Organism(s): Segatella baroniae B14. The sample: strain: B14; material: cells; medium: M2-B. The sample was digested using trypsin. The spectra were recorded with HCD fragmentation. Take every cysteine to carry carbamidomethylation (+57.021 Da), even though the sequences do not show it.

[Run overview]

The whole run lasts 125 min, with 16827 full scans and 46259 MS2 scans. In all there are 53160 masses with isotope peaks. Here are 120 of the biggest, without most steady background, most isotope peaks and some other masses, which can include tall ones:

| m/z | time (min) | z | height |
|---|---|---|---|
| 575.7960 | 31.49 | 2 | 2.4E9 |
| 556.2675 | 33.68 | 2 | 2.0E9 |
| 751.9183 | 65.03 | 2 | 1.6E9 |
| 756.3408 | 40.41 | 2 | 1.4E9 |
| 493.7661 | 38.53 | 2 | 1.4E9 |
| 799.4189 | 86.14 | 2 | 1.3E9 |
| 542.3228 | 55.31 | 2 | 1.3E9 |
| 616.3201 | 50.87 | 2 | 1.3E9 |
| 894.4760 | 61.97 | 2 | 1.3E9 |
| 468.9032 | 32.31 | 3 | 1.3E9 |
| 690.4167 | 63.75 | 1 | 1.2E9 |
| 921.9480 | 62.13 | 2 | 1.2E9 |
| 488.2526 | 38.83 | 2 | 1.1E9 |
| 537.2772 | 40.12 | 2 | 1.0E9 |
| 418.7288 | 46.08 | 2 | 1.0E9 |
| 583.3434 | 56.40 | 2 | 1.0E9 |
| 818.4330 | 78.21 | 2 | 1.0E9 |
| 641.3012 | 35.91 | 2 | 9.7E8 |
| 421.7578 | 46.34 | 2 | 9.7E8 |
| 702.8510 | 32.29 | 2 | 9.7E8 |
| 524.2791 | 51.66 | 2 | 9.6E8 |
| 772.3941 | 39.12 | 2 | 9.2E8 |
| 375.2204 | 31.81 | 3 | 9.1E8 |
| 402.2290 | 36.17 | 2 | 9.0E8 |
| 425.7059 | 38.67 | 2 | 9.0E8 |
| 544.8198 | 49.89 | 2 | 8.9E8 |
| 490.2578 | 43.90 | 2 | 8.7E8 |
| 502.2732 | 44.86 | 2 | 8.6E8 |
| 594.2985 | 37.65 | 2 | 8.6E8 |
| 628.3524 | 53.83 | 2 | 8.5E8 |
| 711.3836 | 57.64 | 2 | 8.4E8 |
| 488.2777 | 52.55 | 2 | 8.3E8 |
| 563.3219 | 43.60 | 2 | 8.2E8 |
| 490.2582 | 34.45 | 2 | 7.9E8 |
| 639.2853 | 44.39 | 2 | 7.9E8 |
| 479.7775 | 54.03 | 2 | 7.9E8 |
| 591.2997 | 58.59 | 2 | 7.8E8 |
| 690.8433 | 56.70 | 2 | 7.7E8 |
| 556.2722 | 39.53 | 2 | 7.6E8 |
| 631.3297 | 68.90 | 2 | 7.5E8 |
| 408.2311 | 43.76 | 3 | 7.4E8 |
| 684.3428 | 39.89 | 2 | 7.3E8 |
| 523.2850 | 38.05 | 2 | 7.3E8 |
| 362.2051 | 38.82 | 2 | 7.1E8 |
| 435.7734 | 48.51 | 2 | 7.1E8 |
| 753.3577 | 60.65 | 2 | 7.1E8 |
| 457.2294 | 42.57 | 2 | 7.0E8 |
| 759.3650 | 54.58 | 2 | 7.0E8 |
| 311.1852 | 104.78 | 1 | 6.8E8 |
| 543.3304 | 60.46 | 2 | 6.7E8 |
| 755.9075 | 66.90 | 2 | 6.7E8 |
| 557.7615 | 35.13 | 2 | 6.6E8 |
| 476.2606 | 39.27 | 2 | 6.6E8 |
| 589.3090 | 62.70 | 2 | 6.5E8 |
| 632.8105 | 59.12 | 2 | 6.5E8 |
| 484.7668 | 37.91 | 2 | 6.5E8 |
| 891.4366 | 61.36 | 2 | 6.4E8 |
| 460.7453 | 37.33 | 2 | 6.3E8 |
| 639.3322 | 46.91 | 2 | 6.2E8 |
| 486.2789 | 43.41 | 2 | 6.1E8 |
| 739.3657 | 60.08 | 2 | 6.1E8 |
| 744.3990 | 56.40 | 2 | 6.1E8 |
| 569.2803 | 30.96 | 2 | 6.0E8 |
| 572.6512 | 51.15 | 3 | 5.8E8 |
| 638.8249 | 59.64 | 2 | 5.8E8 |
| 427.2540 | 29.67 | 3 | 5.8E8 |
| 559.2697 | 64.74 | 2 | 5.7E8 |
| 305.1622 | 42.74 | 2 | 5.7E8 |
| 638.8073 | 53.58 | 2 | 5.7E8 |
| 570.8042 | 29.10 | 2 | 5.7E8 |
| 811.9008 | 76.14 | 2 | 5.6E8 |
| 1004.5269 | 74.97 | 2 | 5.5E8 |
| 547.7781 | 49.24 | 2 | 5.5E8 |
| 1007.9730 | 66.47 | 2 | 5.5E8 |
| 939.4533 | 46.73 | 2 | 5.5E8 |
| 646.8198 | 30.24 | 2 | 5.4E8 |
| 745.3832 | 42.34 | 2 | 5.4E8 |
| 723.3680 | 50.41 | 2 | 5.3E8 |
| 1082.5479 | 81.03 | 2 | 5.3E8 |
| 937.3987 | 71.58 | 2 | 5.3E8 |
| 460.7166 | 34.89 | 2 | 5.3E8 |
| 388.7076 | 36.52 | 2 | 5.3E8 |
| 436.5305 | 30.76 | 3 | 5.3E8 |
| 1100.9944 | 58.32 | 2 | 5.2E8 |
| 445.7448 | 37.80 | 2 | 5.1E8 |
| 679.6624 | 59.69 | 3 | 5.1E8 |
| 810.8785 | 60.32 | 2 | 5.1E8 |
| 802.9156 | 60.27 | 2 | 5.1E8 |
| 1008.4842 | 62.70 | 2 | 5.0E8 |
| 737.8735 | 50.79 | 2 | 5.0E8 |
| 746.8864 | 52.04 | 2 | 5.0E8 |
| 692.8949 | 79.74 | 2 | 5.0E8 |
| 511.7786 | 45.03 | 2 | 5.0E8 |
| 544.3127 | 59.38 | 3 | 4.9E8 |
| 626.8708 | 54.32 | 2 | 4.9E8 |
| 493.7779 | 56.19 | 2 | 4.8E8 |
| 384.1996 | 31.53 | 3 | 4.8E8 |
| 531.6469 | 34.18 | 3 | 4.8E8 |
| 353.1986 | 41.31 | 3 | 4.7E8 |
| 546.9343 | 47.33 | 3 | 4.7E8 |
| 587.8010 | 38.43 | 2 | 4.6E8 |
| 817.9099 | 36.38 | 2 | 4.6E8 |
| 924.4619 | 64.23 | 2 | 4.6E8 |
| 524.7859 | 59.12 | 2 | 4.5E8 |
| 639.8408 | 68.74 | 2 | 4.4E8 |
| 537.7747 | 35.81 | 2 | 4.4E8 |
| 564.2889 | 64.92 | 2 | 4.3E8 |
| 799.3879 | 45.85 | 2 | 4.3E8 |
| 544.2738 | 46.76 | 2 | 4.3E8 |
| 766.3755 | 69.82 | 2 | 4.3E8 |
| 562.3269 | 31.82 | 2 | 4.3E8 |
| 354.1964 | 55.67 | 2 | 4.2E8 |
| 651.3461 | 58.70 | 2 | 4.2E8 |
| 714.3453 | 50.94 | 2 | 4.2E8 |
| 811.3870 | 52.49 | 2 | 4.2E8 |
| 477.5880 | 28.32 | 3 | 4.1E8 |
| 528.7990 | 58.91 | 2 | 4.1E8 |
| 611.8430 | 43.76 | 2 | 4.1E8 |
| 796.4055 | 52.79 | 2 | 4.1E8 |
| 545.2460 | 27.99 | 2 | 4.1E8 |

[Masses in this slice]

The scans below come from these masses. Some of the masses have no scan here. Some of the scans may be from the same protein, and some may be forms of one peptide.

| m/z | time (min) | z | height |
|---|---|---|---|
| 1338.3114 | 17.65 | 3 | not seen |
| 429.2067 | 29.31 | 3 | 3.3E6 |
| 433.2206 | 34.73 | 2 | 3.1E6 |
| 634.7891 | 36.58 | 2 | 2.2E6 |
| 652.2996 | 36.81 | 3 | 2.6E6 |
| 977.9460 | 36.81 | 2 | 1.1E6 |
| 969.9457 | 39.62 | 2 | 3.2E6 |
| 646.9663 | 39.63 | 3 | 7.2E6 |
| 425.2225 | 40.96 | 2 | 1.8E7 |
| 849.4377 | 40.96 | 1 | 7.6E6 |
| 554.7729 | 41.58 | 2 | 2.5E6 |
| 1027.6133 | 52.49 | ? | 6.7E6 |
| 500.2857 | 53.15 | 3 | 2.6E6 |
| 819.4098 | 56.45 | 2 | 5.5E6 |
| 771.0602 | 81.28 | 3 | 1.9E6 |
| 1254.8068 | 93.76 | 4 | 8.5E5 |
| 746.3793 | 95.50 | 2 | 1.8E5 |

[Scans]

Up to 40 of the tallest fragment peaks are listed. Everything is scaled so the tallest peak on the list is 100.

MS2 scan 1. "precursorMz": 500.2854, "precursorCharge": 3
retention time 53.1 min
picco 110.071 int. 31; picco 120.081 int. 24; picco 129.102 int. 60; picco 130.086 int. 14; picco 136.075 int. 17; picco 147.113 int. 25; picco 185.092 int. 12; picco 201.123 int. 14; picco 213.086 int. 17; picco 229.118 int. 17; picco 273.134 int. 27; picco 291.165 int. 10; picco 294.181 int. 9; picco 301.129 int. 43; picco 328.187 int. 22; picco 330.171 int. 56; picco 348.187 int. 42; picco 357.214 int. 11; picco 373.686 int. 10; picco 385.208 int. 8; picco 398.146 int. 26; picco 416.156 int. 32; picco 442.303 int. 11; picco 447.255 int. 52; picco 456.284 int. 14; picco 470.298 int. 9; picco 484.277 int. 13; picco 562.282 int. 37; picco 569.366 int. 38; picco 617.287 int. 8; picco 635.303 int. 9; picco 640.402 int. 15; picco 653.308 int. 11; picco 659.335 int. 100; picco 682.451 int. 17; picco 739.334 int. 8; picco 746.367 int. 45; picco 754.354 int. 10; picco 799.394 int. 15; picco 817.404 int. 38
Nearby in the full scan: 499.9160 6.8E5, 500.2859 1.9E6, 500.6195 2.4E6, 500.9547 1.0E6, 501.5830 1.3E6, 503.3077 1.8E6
Top hit: LKDLVIASPDVGGSK - 99%
Identified fragments:
  129.102 y1-H2O
  130.086 y1-NH3
  147.113 y1
  185.092 int(SP)
  201.123 int(DL-CO)
  213.086 int(PD)
  229.118 int(DL)
  273.134 y6-NH3^2
  291.165 y3
  328.187 int(DLV)
  330.171 y7^2
  348.187 y4
  357.214 b3
  373.686 y8^2
  442.303 a4
  447.255 y5
  456.284 int(KDLV)
  470.298 b4
  562.282 y6
  569.366 b5
  659.335 y7
  682.451 b6
  746.367 y8
  799.394 y9-H2O
  817.404 y9

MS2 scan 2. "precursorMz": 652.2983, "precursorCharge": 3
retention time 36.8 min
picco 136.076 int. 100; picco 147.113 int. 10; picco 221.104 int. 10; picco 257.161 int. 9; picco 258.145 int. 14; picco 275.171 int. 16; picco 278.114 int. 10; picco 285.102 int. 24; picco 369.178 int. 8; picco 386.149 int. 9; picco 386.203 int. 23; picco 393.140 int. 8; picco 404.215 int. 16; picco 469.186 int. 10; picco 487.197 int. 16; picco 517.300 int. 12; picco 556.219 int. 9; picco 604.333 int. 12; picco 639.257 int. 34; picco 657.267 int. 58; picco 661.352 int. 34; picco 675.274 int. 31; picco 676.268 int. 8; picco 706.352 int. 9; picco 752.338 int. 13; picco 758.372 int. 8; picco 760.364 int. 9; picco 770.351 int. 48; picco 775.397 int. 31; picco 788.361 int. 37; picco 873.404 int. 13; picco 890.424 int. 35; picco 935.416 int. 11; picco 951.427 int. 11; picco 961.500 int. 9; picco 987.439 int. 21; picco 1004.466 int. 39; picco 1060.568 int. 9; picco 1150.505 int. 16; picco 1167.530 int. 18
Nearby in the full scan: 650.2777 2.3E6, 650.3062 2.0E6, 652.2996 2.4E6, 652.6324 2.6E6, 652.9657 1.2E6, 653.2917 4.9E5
Top hit: M(+15.99)HTTSTIYNDNGSIEQK - 99%
Identified fragments:
  136.076 immonium Y
  147.113 y1
  221.104 b2-CH4SO
  257.161 y2-H2O
  258.145 y2-NH3
  275.171 y2
  278.114 int(YN)
  285.102 b2
  386.149 b3
  386.203 y3-H2O
  393.140 int(YND)
  404.215 y3
  469.186 b4-H2O
  487.197 b4
  517.300 y4
  556.219 b5-H2O
  604.333 y5
  639.257 b11-NH3^2
  657.267 b6-H2O
  661.352 y6
  675.274 b6
  758.372 y7-NH3
  760.364 a7
  770.351 b7-H2O
  775.397 y7
  788.361 b7
  873.404 y8-NH3
  890.424 y8
  951.427 b8
  987.439 y9-NH3
  1004.466 y9
  1150.505 y10-NH3
  1167.530 y10

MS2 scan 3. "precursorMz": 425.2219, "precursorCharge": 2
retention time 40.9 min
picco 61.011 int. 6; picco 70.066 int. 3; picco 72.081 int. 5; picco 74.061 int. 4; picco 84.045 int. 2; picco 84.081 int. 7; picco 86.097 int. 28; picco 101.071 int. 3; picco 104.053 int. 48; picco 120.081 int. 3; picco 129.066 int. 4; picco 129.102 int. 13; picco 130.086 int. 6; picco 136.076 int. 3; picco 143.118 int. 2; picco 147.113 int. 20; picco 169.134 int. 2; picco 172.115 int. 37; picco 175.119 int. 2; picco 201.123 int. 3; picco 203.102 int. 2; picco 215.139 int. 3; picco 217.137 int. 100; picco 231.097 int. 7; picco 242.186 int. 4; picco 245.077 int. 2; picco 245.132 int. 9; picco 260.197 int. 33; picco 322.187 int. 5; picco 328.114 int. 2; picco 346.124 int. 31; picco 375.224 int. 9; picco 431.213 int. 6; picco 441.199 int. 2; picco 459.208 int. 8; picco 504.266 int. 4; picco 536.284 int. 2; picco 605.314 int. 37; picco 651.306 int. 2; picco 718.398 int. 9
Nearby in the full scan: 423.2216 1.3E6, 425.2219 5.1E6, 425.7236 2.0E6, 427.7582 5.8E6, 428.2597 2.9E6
Top hit: MITEDIK - 99%
Identified fragments:
  74.061 immonium T
  84.045 immonium E-H2O
  84.081 immonium K-NH3
  86.097 immonium L/I
  104.053 immonium M
  129.102 y1-H2O
  130.086 y1-NH3
  147.113 y1
  203.102 int(TE-CO)
  215.139 int(IT)
  217.137 a2
  231.097 int(TE)
  242.186 y2-H2O
  245.077 int(ED)
  245.132 b2
  260.197 y2
  328.114 int(TED-H2O)
  346.124 int(TED)
  375.224 y3
  459.208 int(ITED)
  504.266 y4
  605.314 y5
  718.398 y6

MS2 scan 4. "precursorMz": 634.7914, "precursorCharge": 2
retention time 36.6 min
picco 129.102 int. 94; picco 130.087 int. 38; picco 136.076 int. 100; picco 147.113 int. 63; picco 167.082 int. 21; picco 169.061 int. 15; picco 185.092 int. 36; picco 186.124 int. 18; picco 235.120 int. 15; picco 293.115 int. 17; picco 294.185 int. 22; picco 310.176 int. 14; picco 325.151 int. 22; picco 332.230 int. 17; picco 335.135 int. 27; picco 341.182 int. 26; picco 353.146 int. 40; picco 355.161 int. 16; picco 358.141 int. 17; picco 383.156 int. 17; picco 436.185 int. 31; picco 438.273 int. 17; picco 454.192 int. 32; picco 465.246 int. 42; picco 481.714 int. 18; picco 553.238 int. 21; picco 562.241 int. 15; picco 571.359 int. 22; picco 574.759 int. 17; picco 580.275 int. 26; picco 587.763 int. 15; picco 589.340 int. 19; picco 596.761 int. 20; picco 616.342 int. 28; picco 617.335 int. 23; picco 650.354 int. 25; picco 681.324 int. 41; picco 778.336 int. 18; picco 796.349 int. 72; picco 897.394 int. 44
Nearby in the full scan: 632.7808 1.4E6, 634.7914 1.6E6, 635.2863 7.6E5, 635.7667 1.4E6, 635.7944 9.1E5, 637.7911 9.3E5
Top hit: (-17.03)-QTYENPDKKY - 90%
Identified fragments:
  136.076 immonium Y
  185.092 a2
  310.176 y2
  358.141 b3-H2O
  438.273 y3
  650.354 y5

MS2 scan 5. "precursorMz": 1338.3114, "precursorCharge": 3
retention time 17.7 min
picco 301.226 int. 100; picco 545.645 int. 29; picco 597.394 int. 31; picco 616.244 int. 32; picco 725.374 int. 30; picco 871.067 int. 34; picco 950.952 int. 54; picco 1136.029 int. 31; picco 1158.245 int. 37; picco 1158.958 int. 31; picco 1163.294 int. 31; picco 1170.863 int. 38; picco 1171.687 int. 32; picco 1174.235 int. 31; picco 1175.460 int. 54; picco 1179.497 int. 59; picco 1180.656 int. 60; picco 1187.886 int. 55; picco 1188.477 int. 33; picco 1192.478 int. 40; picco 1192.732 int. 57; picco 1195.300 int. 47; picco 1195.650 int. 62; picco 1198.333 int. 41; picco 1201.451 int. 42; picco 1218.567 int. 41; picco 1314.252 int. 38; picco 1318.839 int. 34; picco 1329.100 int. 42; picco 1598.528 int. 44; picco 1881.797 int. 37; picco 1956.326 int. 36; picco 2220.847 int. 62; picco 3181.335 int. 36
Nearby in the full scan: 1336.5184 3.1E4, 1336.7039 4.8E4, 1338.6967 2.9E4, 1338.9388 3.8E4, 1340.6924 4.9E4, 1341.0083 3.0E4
Top hit: unknown

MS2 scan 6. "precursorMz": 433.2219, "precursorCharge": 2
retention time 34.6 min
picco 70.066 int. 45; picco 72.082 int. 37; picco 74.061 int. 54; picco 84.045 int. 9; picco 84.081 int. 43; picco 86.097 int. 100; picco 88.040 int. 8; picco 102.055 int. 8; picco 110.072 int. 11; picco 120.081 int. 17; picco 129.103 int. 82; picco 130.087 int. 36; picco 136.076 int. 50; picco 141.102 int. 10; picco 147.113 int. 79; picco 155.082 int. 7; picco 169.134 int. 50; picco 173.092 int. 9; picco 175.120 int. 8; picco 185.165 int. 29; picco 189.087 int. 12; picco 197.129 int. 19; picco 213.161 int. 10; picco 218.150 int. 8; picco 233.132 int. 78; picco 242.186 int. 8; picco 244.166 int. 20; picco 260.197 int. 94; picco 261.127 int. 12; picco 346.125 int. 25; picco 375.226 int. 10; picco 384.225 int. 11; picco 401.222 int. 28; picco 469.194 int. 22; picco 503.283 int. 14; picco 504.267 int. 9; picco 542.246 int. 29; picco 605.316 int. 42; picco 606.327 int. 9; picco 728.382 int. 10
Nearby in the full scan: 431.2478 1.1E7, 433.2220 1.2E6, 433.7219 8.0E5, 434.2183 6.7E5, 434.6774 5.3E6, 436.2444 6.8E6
Compared with scan 3, this peptide measures about 16.00 Da heavier. Recurring here: that scan's y1, y2, y3, y4 and y5. Moved by the same mass: scan 3's b2 to 261.127.
Top hit: M(+15.99)ITEDIK - 99%
Identified fragments:
  74.061 immonium T
  84.045 immonium E-H2O
  84.081 immonium K-NH3
  86.097 immonium L/I
  88.040 immonium D
  102.055 immonium E
  129.103 y1-H2O
  130.087 y1-NH3
  147.113 y1
  197.129 b2-CH4SO
  233.132 a2
  242.186 y2-H2O
  260.197 y2
  261.127 b2
  346.125 int(TED)
  375.226 y3
  401.222 parent-CH4SO^2
  504.267 y4
  542.246 b5-CH4SO
  605.316 y5

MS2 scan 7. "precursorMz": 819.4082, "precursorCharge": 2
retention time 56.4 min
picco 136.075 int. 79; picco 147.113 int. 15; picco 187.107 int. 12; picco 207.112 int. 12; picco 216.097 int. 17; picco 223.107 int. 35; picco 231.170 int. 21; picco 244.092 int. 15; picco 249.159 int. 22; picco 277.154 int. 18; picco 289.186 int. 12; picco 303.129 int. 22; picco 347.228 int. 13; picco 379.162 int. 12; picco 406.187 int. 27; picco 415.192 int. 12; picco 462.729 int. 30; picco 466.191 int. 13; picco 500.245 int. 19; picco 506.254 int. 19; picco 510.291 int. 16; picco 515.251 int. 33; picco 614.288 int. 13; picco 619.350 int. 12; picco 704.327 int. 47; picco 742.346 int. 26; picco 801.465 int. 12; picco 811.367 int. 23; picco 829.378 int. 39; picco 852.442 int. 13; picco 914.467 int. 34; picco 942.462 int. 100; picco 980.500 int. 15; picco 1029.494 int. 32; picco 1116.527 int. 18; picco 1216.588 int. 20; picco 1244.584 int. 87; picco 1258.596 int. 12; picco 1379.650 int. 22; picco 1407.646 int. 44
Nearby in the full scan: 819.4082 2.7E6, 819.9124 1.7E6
Top hit: RVEDNQSISSQYLV - 99%
Identified fragments:
  136.075 immonium Y
  216.097 int(QS)
  231.170 y2
  249.159 int(YL-CO)
  277.154 int(YL)
  303.129 int(SSQ)
  379.162 int(SQY)
  406.187 b7-H2O^2
  415.192 b7^2
  462.729 b8-H2O^2
  466.191 int(SSQY)
  500.245 b4
  515.251 b9^2
  614.288 b5
  704.327 b12^2
  742.346 b6
  811.367 b7-H2O
  829.378 b7
  914.467 a8
  942.462 b8
  1029.494 b9
  1116.527 b10
  1216.588 a11
  1244.584 b11
  1379.650 a12
  1407.646 b12

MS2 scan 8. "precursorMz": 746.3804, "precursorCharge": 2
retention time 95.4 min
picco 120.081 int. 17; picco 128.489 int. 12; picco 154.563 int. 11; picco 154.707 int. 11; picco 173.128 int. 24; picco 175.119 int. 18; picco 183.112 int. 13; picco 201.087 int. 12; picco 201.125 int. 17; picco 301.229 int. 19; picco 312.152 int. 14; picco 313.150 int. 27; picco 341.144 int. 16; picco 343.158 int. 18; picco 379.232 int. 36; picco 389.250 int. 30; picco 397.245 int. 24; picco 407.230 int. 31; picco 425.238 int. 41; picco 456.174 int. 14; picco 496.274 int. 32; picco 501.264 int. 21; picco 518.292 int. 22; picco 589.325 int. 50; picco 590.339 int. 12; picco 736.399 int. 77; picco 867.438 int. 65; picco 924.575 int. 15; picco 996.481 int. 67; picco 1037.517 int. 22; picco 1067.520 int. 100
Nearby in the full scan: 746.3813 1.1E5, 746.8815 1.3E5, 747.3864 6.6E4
Top hit: (-17.03)-QISIAEMFAETIR - 99%
Identified fragments:
  120.081 immonium F
  173.128 int(IS-CO)
  175.119 y1
  183.112 int(IS-H2O)
  201.087 int(AE)
  201.125 int(IS)
  312.152 b3
  389.250 y3
  397.245 a4
  407.230 b4-H2O
  425.238 b4
  496.274 b5
  501.264 y4-NH3
  518.292 y4
  589.325 y5
  736.399 y6
  867.438 y7
  996.481 y8
  1067.520 y9

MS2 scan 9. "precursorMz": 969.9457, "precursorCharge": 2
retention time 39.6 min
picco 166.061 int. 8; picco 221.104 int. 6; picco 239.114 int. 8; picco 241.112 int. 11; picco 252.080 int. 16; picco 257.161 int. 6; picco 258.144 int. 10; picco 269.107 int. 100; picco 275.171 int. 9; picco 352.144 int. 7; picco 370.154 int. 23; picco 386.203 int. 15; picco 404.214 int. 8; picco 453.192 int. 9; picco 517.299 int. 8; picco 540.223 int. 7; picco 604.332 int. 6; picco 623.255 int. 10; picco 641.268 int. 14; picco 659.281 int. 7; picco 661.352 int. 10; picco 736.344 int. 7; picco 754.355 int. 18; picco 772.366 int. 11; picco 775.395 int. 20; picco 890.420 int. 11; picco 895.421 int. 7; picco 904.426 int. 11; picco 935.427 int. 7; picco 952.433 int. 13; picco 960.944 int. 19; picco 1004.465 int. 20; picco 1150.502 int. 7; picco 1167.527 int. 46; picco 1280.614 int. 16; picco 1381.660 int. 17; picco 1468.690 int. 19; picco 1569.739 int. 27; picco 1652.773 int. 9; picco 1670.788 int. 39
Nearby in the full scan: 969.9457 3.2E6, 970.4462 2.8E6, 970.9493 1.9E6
Relative to scan 2, the neutral mass is about 16.00 Da lighter. Shared peaks include scan 2's y3, y4, y5, y6, y7, y8, y9 and y10. Moved by the same mass: scan 2's b2 to 269.107, b3 to 370.154, b6 to 659.281, b7 to 772.366, b8 to 935.427.
Top hit: MHTTSTIYNDNGSIEQK - 99%
Identified fragments:
  221.104 int(HT-H2O)
  239.114 int(HT)
  241.112 a2
  257.161 y2-H2O
  258.144 y2-NH3
  269.107 b2
  275.171 y2
  352.144 b3-H2O
  370.154 b3
  386.203 y3-H2O
  404.214 y3
  453.192 b4-H2O
  517.299 y4
  540.223 b5-H2O
  604.332 y5
  641.268 b6-H2O
  659.281 b6
  661.352 y6
  754.355 b7-H2O
  772.366 b7
  775.395 y7
  890.420 y8
  895.421 y16-H2O^2
  904.426 y16^2
  935.427 b8
  960.944 parent-H2O^2
  1004.465 y9
  1150.502 y10-NH3
  1167.527 y10
  1280.614 y11
  1381.660 y12
  1468.690 y13
  1569.739 y14
  1652.773 y15-H2O
  1670.788 y15

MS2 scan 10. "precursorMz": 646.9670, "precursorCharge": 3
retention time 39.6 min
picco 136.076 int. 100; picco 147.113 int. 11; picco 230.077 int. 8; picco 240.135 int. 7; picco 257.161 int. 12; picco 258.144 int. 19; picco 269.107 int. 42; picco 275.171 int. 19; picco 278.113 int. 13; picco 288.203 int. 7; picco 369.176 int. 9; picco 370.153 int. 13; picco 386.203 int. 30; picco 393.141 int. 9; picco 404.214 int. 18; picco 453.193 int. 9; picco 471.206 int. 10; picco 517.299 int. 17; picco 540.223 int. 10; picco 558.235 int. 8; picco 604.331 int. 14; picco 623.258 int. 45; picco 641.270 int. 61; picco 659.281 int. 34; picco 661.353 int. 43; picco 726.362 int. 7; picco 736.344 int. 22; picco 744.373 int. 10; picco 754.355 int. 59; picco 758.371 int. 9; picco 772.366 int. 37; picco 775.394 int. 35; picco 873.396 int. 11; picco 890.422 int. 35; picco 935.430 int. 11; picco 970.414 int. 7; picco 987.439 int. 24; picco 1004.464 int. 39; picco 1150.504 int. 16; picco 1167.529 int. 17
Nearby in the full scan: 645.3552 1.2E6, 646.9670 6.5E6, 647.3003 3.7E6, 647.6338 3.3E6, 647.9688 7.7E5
The same neutral mass as scan 9, at another charge and at about the same time. The peaks in common include scan 9's y3, y4, y5, y6, y7, y8, y9 and y10.
Top hit: MHTTSTIYNDNGSIEQK - 99%
Identified fragments:
  136.076 immonium Y
  147.113 y1
  230.077 int(ND)
  257.161 y2-H2O
  258.144 y2-NH3
  269.107 b2
  275.171 y2
  278.113 int(YN)
  370.153 b3
  386.203 y3-H2O
  393.141 int(YND)
  404.214 y3
  453.193 b4-H2O
  471.206 b4
  517.299 y4
  540.223 b5-H2O
  558.235 b5
  604.331 y5
  641.270 b6-H2O
  659.281 b6
  661.353 y6
  744.373 a7
  754.355 b7-H2O
  758.371 y7-NH3
  772.366 b7
  775.394 y7
  873.396 y8-NH3
  890.422 y8
  935.430 b8
  987.439 y9-NH3
  1004.464 y9
  1150.504 y10-NH3
  1167.529 y10

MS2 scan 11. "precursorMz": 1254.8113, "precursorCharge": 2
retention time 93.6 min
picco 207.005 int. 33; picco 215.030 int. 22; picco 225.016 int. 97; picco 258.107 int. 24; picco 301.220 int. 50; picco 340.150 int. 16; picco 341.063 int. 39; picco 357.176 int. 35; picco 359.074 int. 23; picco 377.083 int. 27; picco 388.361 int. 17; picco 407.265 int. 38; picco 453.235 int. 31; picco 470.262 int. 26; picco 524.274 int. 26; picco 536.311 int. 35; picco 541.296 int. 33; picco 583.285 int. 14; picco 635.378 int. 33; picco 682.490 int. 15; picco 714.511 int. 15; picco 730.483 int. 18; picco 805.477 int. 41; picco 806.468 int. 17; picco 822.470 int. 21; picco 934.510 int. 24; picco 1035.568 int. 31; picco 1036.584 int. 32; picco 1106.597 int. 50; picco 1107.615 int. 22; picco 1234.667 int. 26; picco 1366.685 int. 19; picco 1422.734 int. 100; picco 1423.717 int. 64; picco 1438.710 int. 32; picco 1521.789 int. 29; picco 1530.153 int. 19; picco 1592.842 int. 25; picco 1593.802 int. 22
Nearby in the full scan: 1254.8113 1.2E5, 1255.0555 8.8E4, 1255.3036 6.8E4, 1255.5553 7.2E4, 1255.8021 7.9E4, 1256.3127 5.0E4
Top hit: no peptide assigned

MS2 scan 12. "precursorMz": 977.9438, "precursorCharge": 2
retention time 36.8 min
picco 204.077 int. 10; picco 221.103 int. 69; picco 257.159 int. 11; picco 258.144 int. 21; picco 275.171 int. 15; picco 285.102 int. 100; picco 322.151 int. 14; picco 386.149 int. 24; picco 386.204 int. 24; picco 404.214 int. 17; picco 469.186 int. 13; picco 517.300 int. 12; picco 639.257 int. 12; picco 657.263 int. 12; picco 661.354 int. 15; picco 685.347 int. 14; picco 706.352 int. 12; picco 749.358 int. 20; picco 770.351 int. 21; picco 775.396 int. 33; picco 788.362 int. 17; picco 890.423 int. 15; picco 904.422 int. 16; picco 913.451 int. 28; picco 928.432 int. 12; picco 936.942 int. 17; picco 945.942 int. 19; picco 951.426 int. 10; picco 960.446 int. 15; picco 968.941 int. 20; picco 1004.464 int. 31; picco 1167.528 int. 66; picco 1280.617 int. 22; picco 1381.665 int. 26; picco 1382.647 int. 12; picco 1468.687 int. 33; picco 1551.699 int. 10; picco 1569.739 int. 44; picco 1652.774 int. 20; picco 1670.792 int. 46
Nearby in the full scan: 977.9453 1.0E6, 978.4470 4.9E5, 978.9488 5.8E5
The same neutral mass as scan 2, at another charge and at about the same time. Shared peaks include that scan's y2, y3, y4, y6, y7, y8, y9 and y10.
Top hit: M(+15.99)HTTSTIYNDNGSIEQK - 99%
Identified fragments:
  221.103 b2-CH4SO
  257.159 y2-H2O
  258.144 y2-NH3
  275.171 y2
  285.102 b2
  322.151 b3-CH4SO
  386.149 b3
  386.204 y3-H2O
  404.214 y3
  469.186 b4-H2O
  517.300 y4
  639.257 b11-NH3^2
  657.263 b6-H2O
  661.354 y6
  770.351 b7-H2O
  775.396 y7
  788.362 b7
  890.423 y8
  904.422 y16^2
  945.942 parent-CH4SO^2
  951.426 b8
  968.941 parent-H2O^2
  1004.464 y9
  1167.528 y10
  1280.617 y11
  1381.665 y12
  1468.687 y13
  1569.739 y14
  1652.774 y15-H2O
  1670.792 y15

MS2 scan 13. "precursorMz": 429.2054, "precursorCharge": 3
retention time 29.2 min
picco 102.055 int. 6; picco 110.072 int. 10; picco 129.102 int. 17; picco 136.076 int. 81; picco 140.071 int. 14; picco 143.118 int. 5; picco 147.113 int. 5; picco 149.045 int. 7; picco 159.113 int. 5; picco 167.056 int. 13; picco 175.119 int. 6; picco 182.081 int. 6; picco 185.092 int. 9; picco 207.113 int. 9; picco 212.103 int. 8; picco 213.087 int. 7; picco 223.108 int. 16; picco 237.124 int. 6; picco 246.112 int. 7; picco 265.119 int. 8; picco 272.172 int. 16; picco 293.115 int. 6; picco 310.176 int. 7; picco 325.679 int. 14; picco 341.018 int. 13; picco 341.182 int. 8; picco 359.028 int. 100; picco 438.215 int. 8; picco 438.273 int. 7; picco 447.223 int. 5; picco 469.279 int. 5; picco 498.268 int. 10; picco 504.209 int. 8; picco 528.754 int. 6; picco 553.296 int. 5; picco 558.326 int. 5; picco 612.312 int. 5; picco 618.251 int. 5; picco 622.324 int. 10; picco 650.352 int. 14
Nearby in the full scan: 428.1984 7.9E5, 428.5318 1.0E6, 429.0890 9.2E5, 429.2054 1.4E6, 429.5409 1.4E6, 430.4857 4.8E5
Relative to scan 4, the neutral mass is about 17.03 Da heavier. The peaks in common include that scan's y2, y3 and y5.
Top hit: QTYENPDKKY - 99%
Identified fragments:
  102.055 immonium E
  136.076 immonium Y
  182.081 y1
  212.103 b2-H2O
  213.087 b2-NH3
  310.176 y2
  325.679 y5^2
  341.182 int(PDK)
  438.215 y7-H2O^2
  438.273 y3
  447.223 y7^2
  469.279 int(PDKK)
  504.209 b4-H2O
  528.754 y8^2
  553.296 y4
  618.251 b5-H2O
  650.352 y5

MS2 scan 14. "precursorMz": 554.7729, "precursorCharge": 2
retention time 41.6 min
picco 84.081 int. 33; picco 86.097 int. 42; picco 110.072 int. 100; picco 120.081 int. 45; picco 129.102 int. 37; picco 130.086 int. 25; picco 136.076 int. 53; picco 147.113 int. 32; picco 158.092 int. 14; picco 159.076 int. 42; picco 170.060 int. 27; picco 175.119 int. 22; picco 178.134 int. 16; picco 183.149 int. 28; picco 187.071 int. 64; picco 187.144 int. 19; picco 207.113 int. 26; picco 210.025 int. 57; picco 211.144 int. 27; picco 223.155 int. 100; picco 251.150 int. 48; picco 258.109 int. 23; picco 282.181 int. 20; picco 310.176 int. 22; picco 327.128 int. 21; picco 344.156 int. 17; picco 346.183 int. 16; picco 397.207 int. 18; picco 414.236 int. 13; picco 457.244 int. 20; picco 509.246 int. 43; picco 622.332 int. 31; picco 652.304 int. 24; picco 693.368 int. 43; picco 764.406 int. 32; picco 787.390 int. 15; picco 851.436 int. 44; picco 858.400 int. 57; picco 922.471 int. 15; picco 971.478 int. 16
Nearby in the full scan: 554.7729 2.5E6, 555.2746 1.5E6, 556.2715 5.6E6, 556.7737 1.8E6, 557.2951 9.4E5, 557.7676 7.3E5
Top hit: HISANEFYK - 90%
Identified fragments:
  84.081 immonium K-NH3
  86.097 immonium L/I
  110.072 immonium H
  120.081 immonium F
  129.102 y1-H2O
  130.086 y1-NH3
  136.076 immonium Y
  147.113 y1
  159.076 int(SA)
  223.155 a2
  251.150 b2
  310.176 y2
  457.244 y3
  652.304 b6
  858.400 y7
  971.478 y8
Probably mixed in: DAASAALYGNR (2+, m/z 554.77): y1 175.119, b2 187.071, b3 258.109, y3 346.183, y4 509.246, y5 622.332, y6 693.368, y7 764.406, y8 851.436, y9 922.471

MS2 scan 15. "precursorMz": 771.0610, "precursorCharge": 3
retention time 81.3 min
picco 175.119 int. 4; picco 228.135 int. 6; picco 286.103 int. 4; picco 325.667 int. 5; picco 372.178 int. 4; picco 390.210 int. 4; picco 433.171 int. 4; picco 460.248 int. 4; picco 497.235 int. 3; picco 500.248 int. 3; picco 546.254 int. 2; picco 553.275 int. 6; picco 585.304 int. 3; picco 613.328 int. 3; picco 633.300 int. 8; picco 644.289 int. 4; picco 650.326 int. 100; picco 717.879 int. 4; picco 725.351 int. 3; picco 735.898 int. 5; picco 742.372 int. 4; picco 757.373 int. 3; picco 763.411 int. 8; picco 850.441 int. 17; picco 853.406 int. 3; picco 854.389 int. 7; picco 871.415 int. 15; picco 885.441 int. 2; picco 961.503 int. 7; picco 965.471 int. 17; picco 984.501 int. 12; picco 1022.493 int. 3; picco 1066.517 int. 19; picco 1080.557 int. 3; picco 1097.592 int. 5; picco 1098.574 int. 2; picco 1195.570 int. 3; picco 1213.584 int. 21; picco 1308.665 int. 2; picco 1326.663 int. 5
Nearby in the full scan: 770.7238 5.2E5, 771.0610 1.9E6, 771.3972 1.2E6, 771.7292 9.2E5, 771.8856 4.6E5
Top hit: VQNSALEEIIFTDSIPYTNR selected as M+1 - 99%
Identified fragments:
  175.119 y1
  228.135 b2
  325.667 y5^2
  372.178 int(LEE)
  390.210 y3
  500.248 b5
  553.275 y4
  613.328 b6
  633.300 y5-NH3
  650.326 y5
  725.351 b7-NH3
  742.372 b7
  763.411 y6
  850.441 y7
  853.406 b8-H2O
  854.389 b8-NH3
  871.415 b8
  965.471 y8
  984.501 b9
  1066.517 y9
  1080.557 b10-NH3
  1097.592 b10
  1195.570 y10-H2O
  1213.584 y10
  1308.665 y11-H2O
  1326.663 y11

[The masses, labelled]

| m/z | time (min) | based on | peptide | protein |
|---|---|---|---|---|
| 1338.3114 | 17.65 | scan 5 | unknown | - |
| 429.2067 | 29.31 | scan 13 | QTYENPDKKY | Outer membrane protein beta-barrel domain-containing protein (D8DUG8) |
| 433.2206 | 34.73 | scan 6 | M(+15.99)ITEDIK | Putative beta-hydroxyacyl-(Acyl-carrier-protein) dehydratase (D8DVZ6) |
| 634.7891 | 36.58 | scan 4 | (-17.03)-QTYENPDKKY | Outer membrane protein beta-barrel domain-containing protein (D8DUG8) |
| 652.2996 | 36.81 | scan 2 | M(+15.99)HTTSTIYNDNGSIEQK | Outer membrane protein beta-barrel domain-containing protein (D8DUG8) |
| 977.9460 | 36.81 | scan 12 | M(+15.99)HTTSTIYNDNGSIEQK | Outer membrane protein beta-barrel domain-containing protein (D8DUG8) |
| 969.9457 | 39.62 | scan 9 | MHTTSTIYNDNGSIEQK | Outer membrane protein beta-barrel domain-containing protein (D8DUG8) |
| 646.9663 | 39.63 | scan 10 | MHTTSTIYNDNGSIEQK | Outer membrane protein beta-barrel domain-containing protein (D8DUG8) |
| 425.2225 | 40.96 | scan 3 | MITEDIK | Putative beta-hydroxyacyl-(Acyl-carrier-protein) dehydratase (D8DVZ6) |
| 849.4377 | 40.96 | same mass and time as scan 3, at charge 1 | MITEDIK | Putative beta-hydroxyacyl-(Acyl-carrier-protein) dehydratase (D8DVZ6) |
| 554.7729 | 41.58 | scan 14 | HISANEFYK | Outer membrane protein beta-barrel domain-containing protein (D8DUG8) |
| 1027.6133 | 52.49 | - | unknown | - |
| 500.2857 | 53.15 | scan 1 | LKDLVIASPDVGGSK | prsA |
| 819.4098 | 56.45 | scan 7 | RVEDNQSISSQYLV | prsA |
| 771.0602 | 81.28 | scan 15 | VQNSALEEIIFTDSIPYTNR selected as M+1 | prsA |
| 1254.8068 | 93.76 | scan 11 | unknown | - |
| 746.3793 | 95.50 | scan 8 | (-17.03)-QISIAEMFAETIR | prsA |

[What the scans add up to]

- Scans 1, 7, 8 and 15: 4 peptides of Ribose-phosphate pyrophosphokinase (prsA, D8DWT2, Segatella baroniae). These scans cover residues 163-177, 262-281 and 287-313 of its 313 residues.
- Scans 2, 4, 9, 10, 12, 13 and 14: 3 peptides of Outer membrane protein beta-barrel domain-containing protein (PBR_0448, D8DUG8, Segatella baroniae). These scans cover residues 616-624, 694-710 and 736-745 of its 745 residues.